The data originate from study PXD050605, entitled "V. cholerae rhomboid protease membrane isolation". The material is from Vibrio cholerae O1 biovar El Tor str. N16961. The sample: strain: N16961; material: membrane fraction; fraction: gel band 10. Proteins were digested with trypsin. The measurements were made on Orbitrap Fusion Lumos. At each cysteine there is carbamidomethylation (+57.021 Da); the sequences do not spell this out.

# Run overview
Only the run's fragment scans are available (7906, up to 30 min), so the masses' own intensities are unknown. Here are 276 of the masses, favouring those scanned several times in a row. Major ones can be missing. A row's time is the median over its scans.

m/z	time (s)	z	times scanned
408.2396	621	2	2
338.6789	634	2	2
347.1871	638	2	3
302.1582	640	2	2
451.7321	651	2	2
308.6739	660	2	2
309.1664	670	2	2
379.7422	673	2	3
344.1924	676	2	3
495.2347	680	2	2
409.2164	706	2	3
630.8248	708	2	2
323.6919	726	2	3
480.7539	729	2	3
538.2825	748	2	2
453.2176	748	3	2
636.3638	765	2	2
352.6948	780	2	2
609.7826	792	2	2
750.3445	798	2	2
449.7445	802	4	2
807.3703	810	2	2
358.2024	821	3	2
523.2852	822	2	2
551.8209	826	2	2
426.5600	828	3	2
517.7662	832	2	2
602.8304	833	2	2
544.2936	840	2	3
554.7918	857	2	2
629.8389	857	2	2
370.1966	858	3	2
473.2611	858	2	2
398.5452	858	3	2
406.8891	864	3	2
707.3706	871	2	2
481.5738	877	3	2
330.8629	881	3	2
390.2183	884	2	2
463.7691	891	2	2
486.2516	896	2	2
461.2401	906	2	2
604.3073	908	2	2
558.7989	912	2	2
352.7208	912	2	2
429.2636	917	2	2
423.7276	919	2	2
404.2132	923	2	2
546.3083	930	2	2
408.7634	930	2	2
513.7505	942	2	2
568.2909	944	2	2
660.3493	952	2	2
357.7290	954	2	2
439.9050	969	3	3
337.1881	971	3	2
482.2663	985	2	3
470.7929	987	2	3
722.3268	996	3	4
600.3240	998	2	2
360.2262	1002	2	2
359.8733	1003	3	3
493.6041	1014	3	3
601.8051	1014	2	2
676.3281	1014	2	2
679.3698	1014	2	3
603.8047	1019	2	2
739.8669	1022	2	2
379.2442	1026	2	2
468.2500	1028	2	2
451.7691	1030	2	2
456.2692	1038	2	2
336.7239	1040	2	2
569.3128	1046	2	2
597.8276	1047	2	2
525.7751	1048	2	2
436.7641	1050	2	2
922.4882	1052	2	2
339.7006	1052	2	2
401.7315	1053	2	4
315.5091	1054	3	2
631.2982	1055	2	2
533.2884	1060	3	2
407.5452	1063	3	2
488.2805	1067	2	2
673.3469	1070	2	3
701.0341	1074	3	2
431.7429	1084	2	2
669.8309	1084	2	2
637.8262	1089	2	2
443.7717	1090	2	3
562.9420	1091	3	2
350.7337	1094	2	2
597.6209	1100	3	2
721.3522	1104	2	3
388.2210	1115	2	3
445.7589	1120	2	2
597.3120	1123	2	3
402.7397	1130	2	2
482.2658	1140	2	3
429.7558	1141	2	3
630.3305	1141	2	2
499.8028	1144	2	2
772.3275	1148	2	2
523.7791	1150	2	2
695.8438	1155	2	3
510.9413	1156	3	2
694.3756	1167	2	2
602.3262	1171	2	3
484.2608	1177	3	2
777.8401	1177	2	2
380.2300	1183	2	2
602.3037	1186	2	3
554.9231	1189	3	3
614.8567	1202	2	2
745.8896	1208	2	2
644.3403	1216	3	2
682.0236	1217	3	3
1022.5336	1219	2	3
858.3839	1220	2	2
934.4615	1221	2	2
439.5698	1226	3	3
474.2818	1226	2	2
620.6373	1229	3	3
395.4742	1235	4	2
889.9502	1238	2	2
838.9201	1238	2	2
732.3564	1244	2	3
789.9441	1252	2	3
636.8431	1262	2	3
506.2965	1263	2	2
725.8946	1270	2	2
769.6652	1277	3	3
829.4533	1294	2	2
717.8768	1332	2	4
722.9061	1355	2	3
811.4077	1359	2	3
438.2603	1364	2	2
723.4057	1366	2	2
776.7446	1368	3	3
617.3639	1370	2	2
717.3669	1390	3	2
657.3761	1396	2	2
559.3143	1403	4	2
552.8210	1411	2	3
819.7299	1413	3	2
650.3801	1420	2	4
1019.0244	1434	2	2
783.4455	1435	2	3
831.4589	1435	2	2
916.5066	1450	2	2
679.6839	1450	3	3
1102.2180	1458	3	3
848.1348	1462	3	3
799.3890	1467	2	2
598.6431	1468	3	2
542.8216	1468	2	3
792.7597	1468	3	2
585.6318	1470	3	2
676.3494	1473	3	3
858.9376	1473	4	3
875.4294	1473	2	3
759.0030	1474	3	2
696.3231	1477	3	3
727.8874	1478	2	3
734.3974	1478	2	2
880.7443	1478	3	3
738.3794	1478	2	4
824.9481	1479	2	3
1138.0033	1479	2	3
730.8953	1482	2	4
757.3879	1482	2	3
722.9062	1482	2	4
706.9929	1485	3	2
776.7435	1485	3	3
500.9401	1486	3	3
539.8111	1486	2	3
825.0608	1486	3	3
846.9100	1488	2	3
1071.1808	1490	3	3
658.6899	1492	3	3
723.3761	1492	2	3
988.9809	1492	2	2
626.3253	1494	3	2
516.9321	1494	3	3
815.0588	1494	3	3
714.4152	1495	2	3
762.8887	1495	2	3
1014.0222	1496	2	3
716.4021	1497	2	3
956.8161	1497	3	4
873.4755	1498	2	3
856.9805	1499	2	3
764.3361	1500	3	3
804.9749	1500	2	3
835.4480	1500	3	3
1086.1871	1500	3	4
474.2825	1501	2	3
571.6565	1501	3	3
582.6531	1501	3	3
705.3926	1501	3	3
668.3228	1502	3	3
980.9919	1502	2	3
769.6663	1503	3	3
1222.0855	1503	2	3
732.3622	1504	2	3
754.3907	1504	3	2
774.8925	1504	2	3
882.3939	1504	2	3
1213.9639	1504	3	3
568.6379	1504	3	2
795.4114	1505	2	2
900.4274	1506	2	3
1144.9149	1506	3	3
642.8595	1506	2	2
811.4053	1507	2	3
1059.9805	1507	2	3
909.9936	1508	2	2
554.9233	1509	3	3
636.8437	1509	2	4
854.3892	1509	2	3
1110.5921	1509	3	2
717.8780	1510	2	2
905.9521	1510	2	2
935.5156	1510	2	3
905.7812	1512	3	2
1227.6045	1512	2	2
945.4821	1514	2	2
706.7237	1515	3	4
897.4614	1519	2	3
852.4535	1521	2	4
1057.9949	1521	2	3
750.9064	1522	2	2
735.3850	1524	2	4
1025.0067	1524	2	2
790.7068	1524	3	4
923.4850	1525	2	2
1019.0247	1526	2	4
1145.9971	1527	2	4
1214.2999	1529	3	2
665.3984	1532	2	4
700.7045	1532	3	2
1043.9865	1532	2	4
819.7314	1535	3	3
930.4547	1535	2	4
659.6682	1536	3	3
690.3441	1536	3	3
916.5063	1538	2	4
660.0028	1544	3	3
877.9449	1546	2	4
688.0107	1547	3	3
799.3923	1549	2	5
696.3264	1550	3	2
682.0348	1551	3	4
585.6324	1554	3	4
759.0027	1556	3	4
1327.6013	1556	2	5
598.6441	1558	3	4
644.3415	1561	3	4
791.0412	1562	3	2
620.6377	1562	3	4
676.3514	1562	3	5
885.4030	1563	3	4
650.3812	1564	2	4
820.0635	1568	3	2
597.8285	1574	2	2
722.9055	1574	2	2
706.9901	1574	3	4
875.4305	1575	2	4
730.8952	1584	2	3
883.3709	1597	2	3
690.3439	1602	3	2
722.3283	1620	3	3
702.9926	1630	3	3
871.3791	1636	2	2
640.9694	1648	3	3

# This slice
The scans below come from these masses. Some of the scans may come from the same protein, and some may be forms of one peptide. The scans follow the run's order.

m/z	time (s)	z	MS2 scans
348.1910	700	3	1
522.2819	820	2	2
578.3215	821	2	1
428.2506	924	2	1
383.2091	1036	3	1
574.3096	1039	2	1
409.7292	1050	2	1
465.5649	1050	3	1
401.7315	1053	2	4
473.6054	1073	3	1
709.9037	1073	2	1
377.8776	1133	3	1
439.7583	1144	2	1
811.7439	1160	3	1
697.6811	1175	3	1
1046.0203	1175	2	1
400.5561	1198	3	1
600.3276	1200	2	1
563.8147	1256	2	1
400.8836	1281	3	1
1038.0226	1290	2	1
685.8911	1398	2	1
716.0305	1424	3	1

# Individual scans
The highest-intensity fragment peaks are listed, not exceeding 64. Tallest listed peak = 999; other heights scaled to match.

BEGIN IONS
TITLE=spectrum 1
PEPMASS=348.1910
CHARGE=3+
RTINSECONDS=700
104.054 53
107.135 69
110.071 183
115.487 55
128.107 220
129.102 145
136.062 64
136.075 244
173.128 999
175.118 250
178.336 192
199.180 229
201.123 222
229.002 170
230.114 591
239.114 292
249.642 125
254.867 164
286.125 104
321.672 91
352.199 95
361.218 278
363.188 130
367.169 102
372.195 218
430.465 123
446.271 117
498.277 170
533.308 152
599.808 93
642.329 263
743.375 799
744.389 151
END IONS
Marked peaks:
mz,ion
175.118,y1
361.218,y3
498.277,y4
249.642,y4++
642.329,y6
321.672,y6++
743.375,y7
372.195,y7++
201.123,b2
363.188,y7-H2O++
173.128,a2
110.071,imm. H
Likeliest peptide: VTVTGSHSVR (probable, 90%)
Protein: Nucleoid-associated protein VC_1055 (VC_1055, Q9KT50)

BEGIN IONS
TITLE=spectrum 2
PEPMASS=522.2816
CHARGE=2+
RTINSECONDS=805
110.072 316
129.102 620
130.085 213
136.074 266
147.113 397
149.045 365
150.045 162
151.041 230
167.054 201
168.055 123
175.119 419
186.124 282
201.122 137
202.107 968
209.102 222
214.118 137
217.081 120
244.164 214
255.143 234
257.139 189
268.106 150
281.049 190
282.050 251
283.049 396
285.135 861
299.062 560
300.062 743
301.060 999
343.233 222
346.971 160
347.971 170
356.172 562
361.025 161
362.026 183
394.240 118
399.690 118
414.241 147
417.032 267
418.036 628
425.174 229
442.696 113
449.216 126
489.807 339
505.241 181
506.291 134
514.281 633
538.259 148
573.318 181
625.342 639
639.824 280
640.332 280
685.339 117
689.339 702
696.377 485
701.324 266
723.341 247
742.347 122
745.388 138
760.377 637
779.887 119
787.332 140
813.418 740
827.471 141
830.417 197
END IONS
Marked peaks:
mz,ion
147.113,y1
343.233,y3
506.291,y4
827.471,y7
414.241,y7++
217.081,b2
425.174,b4
538.259,b5
701.324,b6
399.690,b7++
129.102,y1-H2O
130.085,y1-NH3
110.072,imm. H
136.074,imm. Y
Likeliest peptide: SEAHIYPVK (probable, 90%)
Protein: Acetyl-coenzyme A synthetase (acsA, Q9KV59)

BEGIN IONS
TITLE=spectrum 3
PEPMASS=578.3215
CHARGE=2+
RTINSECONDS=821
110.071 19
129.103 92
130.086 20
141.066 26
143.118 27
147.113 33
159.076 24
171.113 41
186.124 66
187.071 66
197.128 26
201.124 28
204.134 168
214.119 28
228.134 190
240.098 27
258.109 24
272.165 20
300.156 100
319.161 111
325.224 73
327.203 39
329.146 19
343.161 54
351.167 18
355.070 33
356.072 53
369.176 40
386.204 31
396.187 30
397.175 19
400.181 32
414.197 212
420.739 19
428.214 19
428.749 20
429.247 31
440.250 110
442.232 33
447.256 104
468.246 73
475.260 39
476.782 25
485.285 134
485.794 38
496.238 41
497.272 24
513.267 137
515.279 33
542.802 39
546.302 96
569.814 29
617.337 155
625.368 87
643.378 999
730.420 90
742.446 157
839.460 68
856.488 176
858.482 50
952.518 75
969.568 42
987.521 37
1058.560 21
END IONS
Marked peaks:
mz,ion
147.113,y1
204.134,y2
319.161,y3
447.256,y4
643.378,y6
742.446,y7
856.488,y8
428.749,y8++
969.568,y9
485.285,y9++
542.802,y10++
187.071,b2
300.156,b3
414.197,b4
513.267,b5
952.518,b9
129.103,y1-H2O
130.086,y1-NH3
186.124,y2-H2O
429.247,y4-H2O
625.368,y6-H2O
839.460,y8-NH3
476.782,y9-NH3++
396.187,b4-H2O
397.175,b4-NH3
496.238,b5-NH3
468.246,b9-NH3++
159.076,a2
386.204,a4
569.814,precursor-NH3++
197.128,internal-VP
214.119,internal-NV
228.134,internal-LN
325.224,internal-PVK
327.203,internal-LNV
343.161,internal-DLN
440.250,internal-PVKD
442.232,internal-DLNV
497.272,internal-PVKDG
Likeliest peptide: ADLNVPVKDGK (confident, 99%)
Protein: Phosphoglycerate kinase (pgk, P0C6Q3)
Likely interfering peptide: VAEQLAAAQTR (2+), giving b2 171.113, b4 428.214, y4 475.260, y5 546.302, y6 617.337, y7 730.420, y8 858.482, y9 987.521, y10 1058.560

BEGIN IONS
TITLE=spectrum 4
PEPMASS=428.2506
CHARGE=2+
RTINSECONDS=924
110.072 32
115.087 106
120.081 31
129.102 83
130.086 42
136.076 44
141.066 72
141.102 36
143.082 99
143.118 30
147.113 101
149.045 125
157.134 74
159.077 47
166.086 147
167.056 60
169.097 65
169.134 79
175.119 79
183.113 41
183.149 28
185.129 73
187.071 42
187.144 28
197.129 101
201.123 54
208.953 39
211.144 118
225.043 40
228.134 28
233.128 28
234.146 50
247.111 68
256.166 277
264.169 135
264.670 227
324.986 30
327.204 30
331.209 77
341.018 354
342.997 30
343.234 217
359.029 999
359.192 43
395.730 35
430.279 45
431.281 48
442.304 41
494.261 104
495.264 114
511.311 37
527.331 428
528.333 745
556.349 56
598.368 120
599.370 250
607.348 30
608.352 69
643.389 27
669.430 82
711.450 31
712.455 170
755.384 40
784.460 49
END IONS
Against scan 3, the neutral mass is about 300.14 Da lighter. Shared peaks include that scan's b2 and y1. Moved by the same mass: scan 3's y6 to 343.234 (y3 here), y7 to 442.304 (y4 here), y8 to 556.349 (y5 here), y9 to 669.430 (y6 here).
Marked peaks:
mz,ion
147.113,y1
343.234,y3
442.304,y4
556.349,y5
669.430,y6
784.460,y7
187.071,b2
129.102,y1-H2O
130.086,y1-NH3
159.077,a2
Likeliest peptide: ADLNVPVK (probable, 90%)
Protein: Phosphoglycerate kinase (pgk, P0C6Q3)

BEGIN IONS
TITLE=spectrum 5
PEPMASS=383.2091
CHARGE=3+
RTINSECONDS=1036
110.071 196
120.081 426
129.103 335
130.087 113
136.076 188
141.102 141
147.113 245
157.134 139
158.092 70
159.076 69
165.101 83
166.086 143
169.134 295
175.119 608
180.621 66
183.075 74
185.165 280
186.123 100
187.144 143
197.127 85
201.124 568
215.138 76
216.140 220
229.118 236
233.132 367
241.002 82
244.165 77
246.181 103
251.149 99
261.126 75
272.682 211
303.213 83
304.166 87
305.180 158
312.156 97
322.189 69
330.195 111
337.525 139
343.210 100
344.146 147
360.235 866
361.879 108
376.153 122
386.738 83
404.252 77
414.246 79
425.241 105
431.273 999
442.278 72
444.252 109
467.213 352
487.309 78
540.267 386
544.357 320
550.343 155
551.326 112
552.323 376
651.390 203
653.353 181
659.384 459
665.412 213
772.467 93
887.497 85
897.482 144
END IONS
Marked peaks:
mz,ion
175.119,y1
303.213,y2
360.235,y3
180.621,y3++
431.273,y4
216.140,y4++
544.357,y5
272.682,y5++
659.384,y6
330.195,y6++
772.467,y7
386.738,y7++
887.497,y8
444.252,y8++
261.126,b2
376.153,b3
158.092,y1-NH3
343.210,y3-NH3
414.246,y4-NH3
197.127,b2-CH4SO
312.156,b3-CH4SO
425.241,b4-CH4SO
540.267,b5-CH4SO
653.353,b6-CH4SO
233.132,a2
361.879,precursor-CH4SO+++
186.123,internal-GK
201.124,internal-ID-CO
229.118,internal-ID
344.146,internal-DLD
Likeliest peptide: M[Oxidation]IDLDLAGKR (confident, 99%)
Protein: Phosphoglycerate kinase (pgk, P0C6Q3)

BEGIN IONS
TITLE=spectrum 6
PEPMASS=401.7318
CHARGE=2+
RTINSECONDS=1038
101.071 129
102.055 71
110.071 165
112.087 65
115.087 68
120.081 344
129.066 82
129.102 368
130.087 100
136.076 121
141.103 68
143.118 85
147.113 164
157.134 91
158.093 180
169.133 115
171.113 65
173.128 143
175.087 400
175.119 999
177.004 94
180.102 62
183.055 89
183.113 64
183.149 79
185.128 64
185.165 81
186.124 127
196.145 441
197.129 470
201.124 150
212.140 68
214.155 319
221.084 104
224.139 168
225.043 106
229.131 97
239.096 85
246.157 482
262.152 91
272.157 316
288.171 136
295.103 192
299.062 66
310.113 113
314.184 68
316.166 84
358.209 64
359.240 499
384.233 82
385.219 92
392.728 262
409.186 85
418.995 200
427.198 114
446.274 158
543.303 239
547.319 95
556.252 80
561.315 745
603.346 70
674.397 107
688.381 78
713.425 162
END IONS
Marked peaks:
mz,ion
175.119,y1
359.240,y3
561.315,y5
674.397,y6
158.093,y1-NH3
224.139,b2-H2O
427.198,b4-NH3
101.071,a1
214.155,a2
392.728,precursor-H2O++
316.166,internal-LAM
112.087,imm. R-NH3
Likeliest peptide: QLAMALR (probable, 85%)
Protein: Polysaccharide biosynthesis protein (FXE67_03400, A0A8B5ZL06)

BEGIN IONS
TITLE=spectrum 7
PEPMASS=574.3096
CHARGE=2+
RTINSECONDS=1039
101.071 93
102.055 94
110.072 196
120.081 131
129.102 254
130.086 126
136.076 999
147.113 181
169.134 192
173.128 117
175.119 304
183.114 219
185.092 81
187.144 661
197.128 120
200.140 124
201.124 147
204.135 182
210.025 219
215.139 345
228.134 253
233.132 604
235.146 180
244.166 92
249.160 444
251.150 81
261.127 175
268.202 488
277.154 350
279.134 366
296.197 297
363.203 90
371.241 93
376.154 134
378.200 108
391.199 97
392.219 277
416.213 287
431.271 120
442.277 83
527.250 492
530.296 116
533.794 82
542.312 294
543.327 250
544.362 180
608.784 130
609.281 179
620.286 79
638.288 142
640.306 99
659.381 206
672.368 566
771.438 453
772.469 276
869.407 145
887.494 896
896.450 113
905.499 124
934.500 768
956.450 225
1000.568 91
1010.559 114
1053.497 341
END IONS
The same neutral mass as scan 5, in a different charge state and at about the same time. The peaks in common include scan 5's b2, b3, y1, y4, y5, y6, y7 and y8.
Marked peaks:
mz,ion
175.119,y1
431.271,y4
544.362,y5
659.381,y6
772.469,y7
887.494,y8
1000.568,y9
261.127,b2
376.154,b3
197.128,b2-CH4SO
233.132,a2
542.312,precursor-CH4SO++
Likeliest peptide: M[Oxidation]IDLDLAGKR (confident, 99%)
Protein: Phosphoglycerate kinase (pgk, P0C6Q3)

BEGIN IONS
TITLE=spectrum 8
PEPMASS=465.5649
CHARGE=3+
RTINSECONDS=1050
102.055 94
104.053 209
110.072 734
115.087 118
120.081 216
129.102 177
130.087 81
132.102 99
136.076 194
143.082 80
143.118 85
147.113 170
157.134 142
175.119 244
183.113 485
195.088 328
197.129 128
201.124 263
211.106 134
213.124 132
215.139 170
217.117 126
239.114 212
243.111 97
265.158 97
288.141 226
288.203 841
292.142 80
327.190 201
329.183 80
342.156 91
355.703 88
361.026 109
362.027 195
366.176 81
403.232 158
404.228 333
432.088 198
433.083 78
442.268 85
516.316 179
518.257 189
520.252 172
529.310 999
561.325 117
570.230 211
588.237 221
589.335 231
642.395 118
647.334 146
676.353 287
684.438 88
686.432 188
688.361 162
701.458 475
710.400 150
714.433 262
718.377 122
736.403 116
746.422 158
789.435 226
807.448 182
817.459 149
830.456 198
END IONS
Marked peaks:
mz,ion
175.119,y1
288.203,y2
403.232,y3
516.316,y4
327.190,y5++
710.400,y6
355.703,y6++
807.448,y7
404.228,y7++
239.114,b2
588.237,b5
789.435,y7-H2O
570.230,b5-H2O
292.142,internal-PGH
366.176,internal-HID
520.252,internal-PGHID
110.072,imm. H
120.081,imm. F
Likeliest peptide: HTSFDPGHIDIR (confident, 99%)
Protein: Acetyl-coenzyme A synthetase (acsA, Q9KV59)

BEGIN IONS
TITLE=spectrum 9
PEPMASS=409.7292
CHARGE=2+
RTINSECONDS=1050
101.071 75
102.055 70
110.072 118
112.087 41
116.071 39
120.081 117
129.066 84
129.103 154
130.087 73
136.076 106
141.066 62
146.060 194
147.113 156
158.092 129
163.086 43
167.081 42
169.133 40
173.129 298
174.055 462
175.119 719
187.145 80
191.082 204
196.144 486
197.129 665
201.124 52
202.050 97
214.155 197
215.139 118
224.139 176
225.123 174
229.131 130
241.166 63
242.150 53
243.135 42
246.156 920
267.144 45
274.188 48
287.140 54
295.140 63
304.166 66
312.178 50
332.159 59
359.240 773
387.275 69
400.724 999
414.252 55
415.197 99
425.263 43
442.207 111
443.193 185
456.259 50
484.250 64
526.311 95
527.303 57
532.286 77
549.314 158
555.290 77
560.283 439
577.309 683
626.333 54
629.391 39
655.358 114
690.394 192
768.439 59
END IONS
Compared with scan 6, this peptide measures about 15.99 Da heavier. The peaks in common include scan 6's y1 and y3. Shifted by that mass: scan 6's y5 to 577.309, y6 to 690.394.
Marked peaks:
mz,ion
175.119,y1
359.240,y3
577.309,y5
690.394,y6
242.150,b2
158.092,y1-NH3
560.283,y5-NH3
224.139,b2-H2O
225.123,b2-NH3
442.207,b4-H2O
443.193,b4-NH3
626.333,b6-H2O
101.071,a1
214.155,a2
400.724,precursor-H2O++
112.087,imm. R-NH3
Likeliest peptide: QLAM[Oxidation]ALR (probable, 85%)
Protein: Polysaccharide biosynthesis protein (FXE67_03400, A0A8B5ZL06)

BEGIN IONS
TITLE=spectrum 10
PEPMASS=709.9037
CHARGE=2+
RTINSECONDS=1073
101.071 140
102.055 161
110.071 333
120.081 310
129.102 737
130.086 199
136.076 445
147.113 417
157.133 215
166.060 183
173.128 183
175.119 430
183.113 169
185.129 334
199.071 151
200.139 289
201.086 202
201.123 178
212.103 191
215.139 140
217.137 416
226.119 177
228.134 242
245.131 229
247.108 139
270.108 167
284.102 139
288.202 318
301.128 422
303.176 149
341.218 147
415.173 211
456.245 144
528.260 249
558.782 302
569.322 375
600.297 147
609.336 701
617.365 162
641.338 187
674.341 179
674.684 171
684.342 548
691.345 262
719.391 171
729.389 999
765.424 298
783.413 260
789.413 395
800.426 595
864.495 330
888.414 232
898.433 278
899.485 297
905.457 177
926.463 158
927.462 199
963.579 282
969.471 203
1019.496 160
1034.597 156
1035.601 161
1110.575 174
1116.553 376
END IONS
Marked peaks:
mz,ion
147.113,y1
609.336,y5
765.424,y7
864.495,y8
1034.597,y10
185.129,b2
456.245,b5
129.102,y1-H2O
130.086,y1-NH3
157.133,a2
102.055,imm. E
110.071,imm. H
1035.601,y10 iso1
Likeliest peptide: IAEAAVVGVPHDIK (confident, 99%)
Protein: Acetyl-coenzyme A synthetase (acsA, Q9KV59)

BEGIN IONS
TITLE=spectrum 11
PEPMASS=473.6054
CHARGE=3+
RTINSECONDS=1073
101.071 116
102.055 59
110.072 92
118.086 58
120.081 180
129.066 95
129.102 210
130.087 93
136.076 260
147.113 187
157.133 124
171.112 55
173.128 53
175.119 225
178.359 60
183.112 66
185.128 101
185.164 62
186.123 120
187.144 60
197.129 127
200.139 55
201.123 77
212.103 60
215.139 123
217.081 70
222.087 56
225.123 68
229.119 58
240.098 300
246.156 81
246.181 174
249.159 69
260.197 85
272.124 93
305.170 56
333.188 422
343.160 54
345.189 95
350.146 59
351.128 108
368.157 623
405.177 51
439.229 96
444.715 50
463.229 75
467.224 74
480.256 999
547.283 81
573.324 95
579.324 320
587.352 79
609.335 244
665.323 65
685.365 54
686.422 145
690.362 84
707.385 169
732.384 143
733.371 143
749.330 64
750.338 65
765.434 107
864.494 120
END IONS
The same neutral mass as scan 10, at another charge and at about the same time. Shared peaks include that scan's b2, y1, y5, y7 and y8.
Marked peaks:
mz,ion
147.113,y1
260.197,y2
609.335,y5
305.170,y5++
765.434,y7
864.494,y8
185.128,b2
129.102,y1-H2O
130.087,y1-NH3
157.133,a2
102.055,imm. E
110.072,imm. H
Likeliest peptide: IAEAAVVGVPHDIK (probable, 90%)
Protein: Acetyl-coenzyme A synthetase (acsA, Q9KV59)

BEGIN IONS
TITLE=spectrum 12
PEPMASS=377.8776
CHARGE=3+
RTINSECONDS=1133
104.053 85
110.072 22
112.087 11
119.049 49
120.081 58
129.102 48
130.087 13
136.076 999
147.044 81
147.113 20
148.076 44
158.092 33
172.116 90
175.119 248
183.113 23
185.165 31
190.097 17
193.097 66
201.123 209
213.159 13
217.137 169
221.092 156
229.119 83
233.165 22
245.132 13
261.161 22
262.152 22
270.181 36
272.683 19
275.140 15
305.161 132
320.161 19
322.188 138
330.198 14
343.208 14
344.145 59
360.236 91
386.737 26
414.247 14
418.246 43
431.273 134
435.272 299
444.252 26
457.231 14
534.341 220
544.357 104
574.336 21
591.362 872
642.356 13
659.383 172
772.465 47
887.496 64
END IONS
Compared with scan 7, the neutral mass is about 15.99 Da lighter. Shared peaks include scan 7's y1, y4, y5, y6, y7 and y8. Moved by the same mass: that scan's b2 to 245.132.
Marked peaks:
mz,ion
175.119,y1
360.236,y3
431.273,y4
544.357,y5
272.683,y5++
659.383,y6
330.198,y6++
772.465,y7
386.737,y7++
887.496,y8
444.252,y8++
245.132,b2
158.092,y1-NH3
343.208,y3-NH3
414.247,y4-NH3
642.356,y6-NH3
217.137,a2
344.145,internal-DLD
457.231,internal-IDLD
104.053,imm. M
112.087,imm. R-NH3
Likeliest peptide: MIDLDLAGKR (confident, 99%)
Protein: Phosphoglycerate kinase (pgk, P0C6Q3)

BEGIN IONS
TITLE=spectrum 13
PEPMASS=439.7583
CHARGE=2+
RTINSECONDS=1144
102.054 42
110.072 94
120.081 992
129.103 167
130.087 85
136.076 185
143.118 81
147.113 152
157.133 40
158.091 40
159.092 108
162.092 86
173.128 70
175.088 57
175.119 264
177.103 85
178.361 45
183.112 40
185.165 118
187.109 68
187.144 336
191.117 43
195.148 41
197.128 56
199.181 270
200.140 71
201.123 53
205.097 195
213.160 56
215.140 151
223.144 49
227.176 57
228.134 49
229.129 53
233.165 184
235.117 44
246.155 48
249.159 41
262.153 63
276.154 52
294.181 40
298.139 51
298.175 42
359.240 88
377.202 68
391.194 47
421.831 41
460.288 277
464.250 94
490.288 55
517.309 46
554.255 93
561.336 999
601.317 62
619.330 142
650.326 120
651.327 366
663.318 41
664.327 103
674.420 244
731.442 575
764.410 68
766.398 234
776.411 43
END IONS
Marked peaks:
mz,ion
175.119,y1
246.155,y2
359.240,y3
460.288,y4
561.336,y5
674.420,y6
731.442,y7
205.097,b2
158.091,y1-NH3
229.129,y2-NH3
177.103,a2
187.144,internal-IT-CO
197.128,internal-IT-H2O
215.140,internal-IT
120.081,imm. F
Likeliest peptide: FGITTIAR (confident, 99%)
Protein: Sulfur carrier protein FdhD (fdhD, Q9KRW5)
Likely interfering peptide: LFELTEK (2+), giving y1 147.113, y2 276.154, y3 377.202, y4 490.288, y5 619.330, y6 766.398

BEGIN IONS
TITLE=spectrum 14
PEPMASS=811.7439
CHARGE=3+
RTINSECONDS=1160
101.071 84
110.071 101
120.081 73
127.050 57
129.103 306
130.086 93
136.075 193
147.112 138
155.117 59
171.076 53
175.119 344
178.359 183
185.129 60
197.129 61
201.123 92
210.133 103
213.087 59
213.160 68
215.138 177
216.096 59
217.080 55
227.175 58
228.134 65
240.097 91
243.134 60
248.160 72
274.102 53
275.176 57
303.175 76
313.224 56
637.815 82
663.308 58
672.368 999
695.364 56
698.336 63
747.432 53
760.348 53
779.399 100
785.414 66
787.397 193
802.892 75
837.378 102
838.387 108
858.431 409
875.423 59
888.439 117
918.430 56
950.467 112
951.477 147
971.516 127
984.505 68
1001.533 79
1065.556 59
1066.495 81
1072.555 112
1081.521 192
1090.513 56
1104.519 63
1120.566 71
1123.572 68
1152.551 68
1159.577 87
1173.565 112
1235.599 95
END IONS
Marked peaks:
mz,ion
175.119,y1
672.368,y6
787.397,y7
858.431,y8
971.516,y9
1072.555,y10
313.224,b3
888.439,b9
1001.533,b10
1173.565,b12
637.815,b13++
984.505,b10-NH3
779.399,b16-H2O++
274.102,internal-TGD
Likeliest peptide: KIATGDTSNLGDTSTLADPSVVDR (probable, 90%)
Protein: Acetyl-coenzyme A synthetase (acsA, Q9KV59)

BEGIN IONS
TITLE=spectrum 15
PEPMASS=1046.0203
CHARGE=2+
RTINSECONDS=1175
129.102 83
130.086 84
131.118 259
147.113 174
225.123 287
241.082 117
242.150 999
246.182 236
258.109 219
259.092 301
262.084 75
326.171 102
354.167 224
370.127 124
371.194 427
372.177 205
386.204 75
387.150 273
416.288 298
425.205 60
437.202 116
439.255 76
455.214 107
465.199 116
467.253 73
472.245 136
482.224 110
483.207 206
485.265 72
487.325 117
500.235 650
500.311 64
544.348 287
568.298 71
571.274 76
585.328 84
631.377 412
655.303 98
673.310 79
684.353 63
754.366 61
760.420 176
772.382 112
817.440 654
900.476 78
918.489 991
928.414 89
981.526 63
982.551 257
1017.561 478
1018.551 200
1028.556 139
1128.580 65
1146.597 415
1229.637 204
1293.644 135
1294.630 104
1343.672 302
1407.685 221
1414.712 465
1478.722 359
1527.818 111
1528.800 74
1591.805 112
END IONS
Marked peaks:
mz,ion
147.113,y1
246.182,y2
416.288,y4
487.325,y5
544.348,y6
631.377,y7
760.420,y8
817.440,y9
918.489,y10
1017.561,y11
1146.597,y12
1293.644,y13
1407.685,y14
1478.722,y15
1591.805,y16
242.150,b2
371.194,b3
500.235,b4
684.353,b6
129.102,y1-H2O
130.086,y1-NH3
900.476,y10-H2O
1128.580,y12-H2O
1229.637,y13-CH4SO
1414.712,y15-CH4SO
225.123,b2-NH3
354.167,b3-NH3
482.224,b4-H2O
483.207,b4-NH3
928.414,b8-NH3
241.082,internal-EE-H2O
258.109,internal-QE
259.092,internal-EE
262.084,internal-NM[Oxidation]
372.177,internal-EEI
387.150,internal-QEE
Likeliest peptide: LQEEIANM[Oxidation]EVTGESGAGLVK (confident, 99%)
Protein: Nucleoid-associated protein VC_1055 (VC_1055, Q9KT50)

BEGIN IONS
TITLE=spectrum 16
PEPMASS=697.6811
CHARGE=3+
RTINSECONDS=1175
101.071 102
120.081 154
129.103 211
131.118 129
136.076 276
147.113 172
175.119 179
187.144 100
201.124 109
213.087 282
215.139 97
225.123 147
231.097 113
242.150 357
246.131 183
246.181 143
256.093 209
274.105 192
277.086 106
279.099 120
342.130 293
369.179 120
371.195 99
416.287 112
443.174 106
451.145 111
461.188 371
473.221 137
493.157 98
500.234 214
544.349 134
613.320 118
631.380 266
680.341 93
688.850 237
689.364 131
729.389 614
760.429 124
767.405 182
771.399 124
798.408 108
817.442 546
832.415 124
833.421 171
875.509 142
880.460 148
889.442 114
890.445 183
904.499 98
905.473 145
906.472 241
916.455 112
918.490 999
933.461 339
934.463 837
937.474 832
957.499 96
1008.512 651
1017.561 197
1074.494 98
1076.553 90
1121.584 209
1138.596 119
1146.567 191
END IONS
Same neutral mass as scan 15, at another charge and at about the same time. Recurring here: scan 15's y2, y4, y6, y7, y8, y9, y10 and y11.
Marked peaks:
mz,ion
147.113,y1
246.181,y2
416.287,y4
544.349,y6
631.380,y7
760.429,y8
817.442,y9
918.490,y10
1017.561,y11
242.150,b2
371.195,b3
500.234,b4
613.320,b5
798.408,b7
129.103,y1-H2O
916.455,y18-H2O++
225.123,b2-NH3
256.093,internal-GES-H2O
274.105,internal-GES
101.071,imm. Q
Likeliest peptide: LQEEIANM[Oxidation]EVTGESGAGLVK (confident, 99%)
Protein: Nucleoid-associated protein VC_1055 (VC_1055, Q9KT50)

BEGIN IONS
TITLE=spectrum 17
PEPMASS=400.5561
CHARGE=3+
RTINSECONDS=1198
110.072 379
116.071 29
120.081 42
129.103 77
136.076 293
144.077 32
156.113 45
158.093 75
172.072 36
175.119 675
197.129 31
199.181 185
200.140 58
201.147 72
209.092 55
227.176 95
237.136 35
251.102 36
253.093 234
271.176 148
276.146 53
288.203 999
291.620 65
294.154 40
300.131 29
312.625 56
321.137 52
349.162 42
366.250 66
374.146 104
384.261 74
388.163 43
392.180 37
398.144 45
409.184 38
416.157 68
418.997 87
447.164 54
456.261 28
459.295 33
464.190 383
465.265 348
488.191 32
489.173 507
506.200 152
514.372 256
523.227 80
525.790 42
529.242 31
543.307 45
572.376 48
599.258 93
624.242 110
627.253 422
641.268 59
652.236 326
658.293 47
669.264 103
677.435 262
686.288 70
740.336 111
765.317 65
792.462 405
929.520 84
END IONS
Marked peaks:
mz,ion
175.119,y1
288.203,y2
201.147,y3++
514.372,y4
677.435,y5
792.462,y6
929.520,y7
465.265,y7++
543.307,y9++
172.072,b2
523.227,b5
686.288,b6
158.093,y1-NH3
271.176,y2-NH3
384.261,y3-NH3
456.261,y7-H2O++
506.200,b5-NH3
669.264,b6-NH3
144.077,a2
658.293,a6
199.181,internal-LL-CO
227.176,internal-LL
237.136,internal-VH
253.093,internal-HD
294.154,internal-GVH
392.180,internal-DYL
409.184,internal-GVHD
416.157,internal-HDY
529.242,internal-HDYL
110.072,imm. H
136.076,imm. Y
Likeliest peptide: NGVHDYLLIR (confident, 99%)
Protein: Succinate dehydrogenase hydrophobic membrane anchor subunit (VC_2090, Q9KQB0)

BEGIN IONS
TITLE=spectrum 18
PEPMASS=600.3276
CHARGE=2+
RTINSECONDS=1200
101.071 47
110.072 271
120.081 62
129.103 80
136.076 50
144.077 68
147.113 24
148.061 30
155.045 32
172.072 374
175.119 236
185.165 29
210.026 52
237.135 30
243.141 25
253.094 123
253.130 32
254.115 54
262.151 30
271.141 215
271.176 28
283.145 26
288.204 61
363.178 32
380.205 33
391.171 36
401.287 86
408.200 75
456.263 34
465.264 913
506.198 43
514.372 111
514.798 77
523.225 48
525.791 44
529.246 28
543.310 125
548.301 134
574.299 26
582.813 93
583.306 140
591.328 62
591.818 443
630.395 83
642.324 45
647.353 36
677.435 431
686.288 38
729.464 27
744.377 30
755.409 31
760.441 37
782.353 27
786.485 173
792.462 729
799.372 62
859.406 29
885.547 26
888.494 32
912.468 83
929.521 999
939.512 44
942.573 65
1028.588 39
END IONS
The same neutral mass as scan 17, at another charge and at about the same time. The peaks in common include scan 17's y1, y2, y4, y5, y6, y7, y7++ and y9++.
Marked peaks:
mz,ion
175.119,y1
288.204,y2
401.287,y3
514.372,y4
677.435,y5
792.462,y6
929.521,y7
465.264,y7++
1028.588,y8
514.798,y8++
543.310,y9++
172.072,b2
271.141,b3
408.200,b4
523.225,b5
686.288,b6
799.372,b7
271.176,y2-NH3
456.263,y7-H2O++
155.045,b2-NH3
253.130,b3-H2O
254.115,b3-NH3
391.171,b4-NH3
506.198,b5-NH3
782.353,b7-NH3
144.077,a2
380.205,a4
591.328,precursor-H2O++
591.818,precursor-NH3++
237.135,internal-VH
253.094,internal-HD
110.072,imm. H
136.076,imm. Y
Likeliest peptide: NGVHDYLLIR (confident, 99%)
Protein: Succinate dehydrogenase hydrophobic membrane anchor subunit (VC_2090, Q9KQB0)

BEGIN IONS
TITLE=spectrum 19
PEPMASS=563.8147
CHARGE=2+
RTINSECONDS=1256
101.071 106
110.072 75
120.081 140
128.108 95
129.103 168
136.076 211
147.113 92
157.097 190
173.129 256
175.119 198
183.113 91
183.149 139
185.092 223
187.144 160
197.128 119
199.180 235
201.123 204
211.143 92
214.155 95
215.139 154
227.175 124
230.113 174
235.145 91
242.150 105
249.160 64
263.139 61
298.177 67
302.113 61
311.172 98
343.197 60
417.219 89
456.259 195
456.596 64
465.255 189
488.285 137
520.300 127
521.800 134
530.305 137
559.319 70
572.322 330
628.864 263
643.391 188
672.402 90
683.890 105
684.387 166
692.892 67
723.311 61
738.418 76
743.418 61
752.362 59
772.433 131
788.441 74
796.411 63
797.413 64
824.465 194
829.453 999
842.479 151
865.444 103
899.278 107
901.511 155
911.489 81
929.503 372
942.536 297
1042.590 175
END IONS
Marked peaks:
mz,ion
175.119,y1
417.219,y3
530.305,y4
643.391,y5
772.433,y6
829.453,y7
942.536,y8
520.300,y9++
185.092,b2
298.177,b3
157.097,a2
101.071,imm. Q
Likeliest peptide: SPIGELIQNR (confident, 99%)
Protein: Ribosomal protein uL3 glutamine methyltransferase (prmB, Q9KQ83)

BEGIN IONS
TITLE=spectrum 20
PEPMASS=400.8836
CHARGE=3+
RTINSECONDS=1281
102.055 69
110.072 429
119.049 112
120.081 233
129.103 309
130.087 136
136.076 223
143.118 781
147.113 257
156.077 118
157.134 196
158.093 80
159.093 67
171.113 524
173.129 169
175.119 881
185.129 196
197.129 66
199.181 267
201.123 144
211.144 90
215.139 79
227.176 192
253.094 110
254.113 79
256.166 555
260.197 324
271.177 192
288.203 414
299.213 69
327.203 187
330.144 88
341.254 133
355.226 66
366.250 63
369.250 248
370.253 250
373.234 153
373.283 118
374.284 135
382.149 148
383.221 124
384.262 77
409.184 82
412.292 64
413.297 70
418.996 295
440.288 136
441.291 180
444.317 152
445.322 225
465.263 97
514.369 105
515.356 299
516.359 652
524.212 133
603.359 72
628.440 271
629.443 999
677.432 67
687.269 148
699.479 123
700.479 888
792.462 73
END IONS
Relative to scan 17, the neutral mass is about 0.98 Da heavier. Shared peaks include that scan's y1, y2, y4, y5, y6 and y7++. Moved by the same mass: scan 17's b5 to 524.212, b6 to 687.269.
Marked peaks:
mz,ion
175.119,y1
288.203,y2
514.369,y4
677.432,y5
792.462,y6
465.263,y7++
409.184,b4
524.212,b5
687.269,b6
158.093,y1-NH3
271.177,y2-NH3
384.262,y3-NH3
254.113,b3-H2O
110.072,imm. H
136.076,imm. Y
Likeliest peptide: N[Deamidated]GVHDYLLIR (probable, 95%)
Protein: Succinate dehydrogenase hydrophobic membrane anchor subunit (VC_2090, Q9KQB0)

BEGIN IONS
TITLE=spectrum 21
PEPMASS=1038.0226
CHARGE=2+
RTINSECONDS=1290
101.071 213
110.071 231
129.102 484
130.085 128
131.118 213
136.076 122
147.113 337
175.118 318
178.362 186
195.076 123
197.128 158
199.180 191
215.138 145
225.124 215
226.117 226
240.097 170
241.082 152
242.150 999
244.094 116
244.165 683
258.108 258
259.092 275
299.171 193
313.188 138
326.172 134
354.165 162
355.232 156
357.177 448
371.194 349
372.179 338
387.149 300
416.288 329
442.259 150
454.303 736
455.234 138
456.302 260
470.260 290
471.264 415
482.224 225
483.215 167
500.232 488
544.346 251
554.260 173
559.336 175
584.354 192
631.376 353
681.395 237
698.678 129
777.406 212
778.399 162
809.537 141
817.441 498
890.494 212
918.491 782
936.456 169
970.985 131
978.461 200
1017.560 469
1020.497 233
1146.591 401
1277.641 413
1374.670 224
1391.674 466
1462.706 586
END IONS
Relative to scan 16, this peptide measures about 15.99 Da lighter. The peaks in common include scan 16's b4, y1, y4, y6, y7, y9, y10 and y11.
Marked peaks:
mz,ion
147.113,y1
416.288,y4
544.346,y6
631.376,y7
817.441,y9
918.491,y10
1017.560,y11
1146.591,y12
1277.641,y13
1391.674,y14
1462.706,y15
242.150,b2
371.194,b3
500.232,b4
129.102,y1-H2O
130.085,y1-NH3
1374.670,y14-NH3
225.124,b2-NH3
354.165,b3-NH3
482.224,b4-H2O
483.215,b4-NH3
240.097,internal-QE-H2O
241.082,internal-EE-H2O
258.108,internal-QE
259.092,internal-EE
299.171,internal-IAN
372.179,internal-EEI
387.149,internal-QEE
101.071,imm. Q
Likeliest peptide: LQEEIANMEVTGESGAGLVK (confident, 99%)
Protein: Nucleoid-associated protein VC_1055 (VC_1055, Q9KT50)

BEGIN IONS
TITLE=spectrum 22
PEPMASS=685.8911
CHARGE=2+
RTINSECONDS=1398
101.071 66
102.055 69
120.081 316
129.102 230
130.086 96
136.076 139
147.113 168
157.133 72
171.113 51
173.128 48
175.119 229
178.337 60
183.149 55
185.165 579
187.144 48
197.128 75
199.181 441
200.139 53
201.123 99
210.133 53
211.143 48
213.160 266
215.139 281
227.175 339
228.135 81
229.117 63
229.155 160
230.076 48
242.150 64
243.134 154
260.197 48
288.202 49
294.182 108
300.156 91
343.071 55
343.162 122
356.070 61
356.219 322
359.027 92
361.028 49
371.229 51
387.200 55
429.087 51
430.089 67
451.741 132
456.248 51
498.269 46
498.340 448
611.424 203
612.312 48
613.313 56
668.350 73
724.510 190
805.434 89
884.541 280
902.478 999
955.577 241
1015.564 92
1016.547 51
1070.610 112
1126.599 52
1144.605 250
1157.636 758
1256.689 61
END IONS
Marked peaks:
mz,ion
175.119,y1
902.478,y8
451.741,y8++
1015.564,y9
1144.605,y10
227.175,b2
356.219,b3
1126.599,y10-H2O
199.181,a2
102.055,imm. E
Likeliest peptide: LIELPGMIELSR (probable, 90%)
Protein: P-type Zn(2+) transporter (VC_1033, Q9KT72)

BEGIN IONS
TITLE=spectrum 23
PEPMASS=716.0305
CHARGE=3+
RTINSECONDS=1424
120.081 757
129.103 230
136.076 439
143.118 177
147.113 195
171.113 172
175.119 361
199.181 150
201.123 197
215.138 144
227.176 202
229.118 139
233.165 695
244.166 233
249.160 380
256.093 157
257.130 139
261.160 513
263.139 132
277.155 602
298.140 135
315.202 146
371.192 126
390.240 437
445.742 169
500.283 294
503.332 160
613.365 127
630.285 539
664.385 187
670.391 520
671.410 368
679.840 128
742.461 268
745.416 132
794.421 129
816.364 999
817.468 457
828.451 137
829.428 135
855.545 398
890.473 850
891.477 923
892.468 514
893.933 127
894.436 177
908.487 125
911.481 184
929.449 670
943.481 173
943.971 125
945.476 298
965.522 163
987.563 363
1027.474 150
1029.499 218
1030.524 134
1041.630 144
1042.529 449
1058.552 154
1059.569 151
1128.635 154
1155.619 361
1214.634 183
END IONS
Marked peaks:
mz,ion
175.119,y1
892.468,y7
1029.499,y8
679.840,y11++
829.428,y14++
893.933,y15++
943.481,y16++
261.160,b2
965.522,y8-CH4SO
233.165,a2
120.081,imm. F
894.436,y15++ iso1
Likeliest peptide: IFVEEAVSELHTLQDM[Oxidation]IR (probable, 90%)
Protein: Ribosomal protein uL3 glutamine methyltransferase (prmB, Q9KQ83)

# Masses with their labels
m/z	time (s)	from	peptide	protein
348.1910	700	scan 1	VTVTGSHSVR	VC_1055
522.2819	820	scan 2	SEAHIYPVK	acsA
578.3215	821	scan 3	ADLNVPVKDGK	pgk
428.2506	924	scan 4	ADLNVPVK	pgk
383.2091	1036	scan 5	M[Oxidation]IDLDLAGKR	pgk
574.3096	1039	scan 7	M[Oxidation]IDLDLAGKR	pgk
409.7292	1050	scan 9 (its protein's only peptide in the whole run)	QLAM[Oxidation]ALR	Polysaccharide biosynthesis protein (A0A8B5ZL06) (rests on one peptide)
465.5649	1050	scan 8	HTSFDPGHIDIR	acsA
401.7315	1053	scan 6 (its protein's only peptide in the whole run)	QLAMALR	Polysaccharide biosynthesis protein (A0A8B5ZL06) (rests on one peptide)
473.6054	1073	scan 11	IAEAAVVGVPHDIK	acsA
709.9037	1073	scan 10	IAEAAVVGVPHDIK	acsA
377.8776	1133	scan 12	MIDLDLAGKR	pgk
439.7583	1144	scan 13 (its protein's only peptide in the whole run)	FGITTIAR	fdhD (rests on one peptide)
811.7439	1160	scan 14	KIATGDTSNLGDTSTLADPSVVDR	acsA
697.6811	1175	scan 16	LQEEIANM[Oxidation]EVTGESGAGLVK	VC_1055
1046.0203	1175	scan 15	LQEEIANM[Oxidation]EVTGESGAGLVK	VC_1055
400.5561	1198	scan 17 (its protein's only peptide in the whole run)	NGVHDYLLIR	Succinate dehydrogenase hydrophobic membrane anchor subunit (Q9KQB0) (rests on one peptide)
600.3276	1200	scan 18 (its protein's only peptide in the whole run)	NGVHDYLLIR	Succinate dehydrogenase hydrophobic membrane anchor subunit (Q9KQB0) (rests on one peptide)
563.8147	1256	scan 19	SPIGELIQNR	prmB
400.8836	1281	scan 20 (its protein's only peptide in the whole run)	N[Deamidated]GVHDYLLIR	Succinate dehydrogenase hydrophobic membrane anchor subunit (Q9KQB0) (rests on one peptide)
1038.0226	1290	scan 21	LQEEIANMEVTGESGAGLVK	VC_1055
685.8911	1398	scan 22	LIELPGMIELSR	P-type Zn(2+) transporter (Q9KT72)
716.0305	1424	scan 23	IFVEEAVSELHTLQDM[Oxidation]IR	prmB

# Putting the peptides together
- Scans 1, 15, 16 and 21: 2 peptides of Nucleoid-associated protein VC_1055 (VC_1055, Q9KT50). These scans cover residues 24-53 of its 109 residues.
- Scans 2, 8, 10, 11 and 14: 4 peptides of Acetyl-coenzyme A synthetase (acsA, Q9KV59). These scans cover residues 2-10, 57-68, 542-555 and 617-640 of its 649 residues.
- Scans 3, 4, 5, 7 and 12: 3 peptides of Phosphoglycerate kinase (pgk, P0C6Q3). These scans cover residues 6-15 and 20-30 of its 387 residues.
- Scans 19 and 23: 2 peptides of Ribosomal protein uL3 glutamine methyltransferase (prmB, Q9KQ83). These scans cover residues 8-25 and 119-128 of its 314 residues.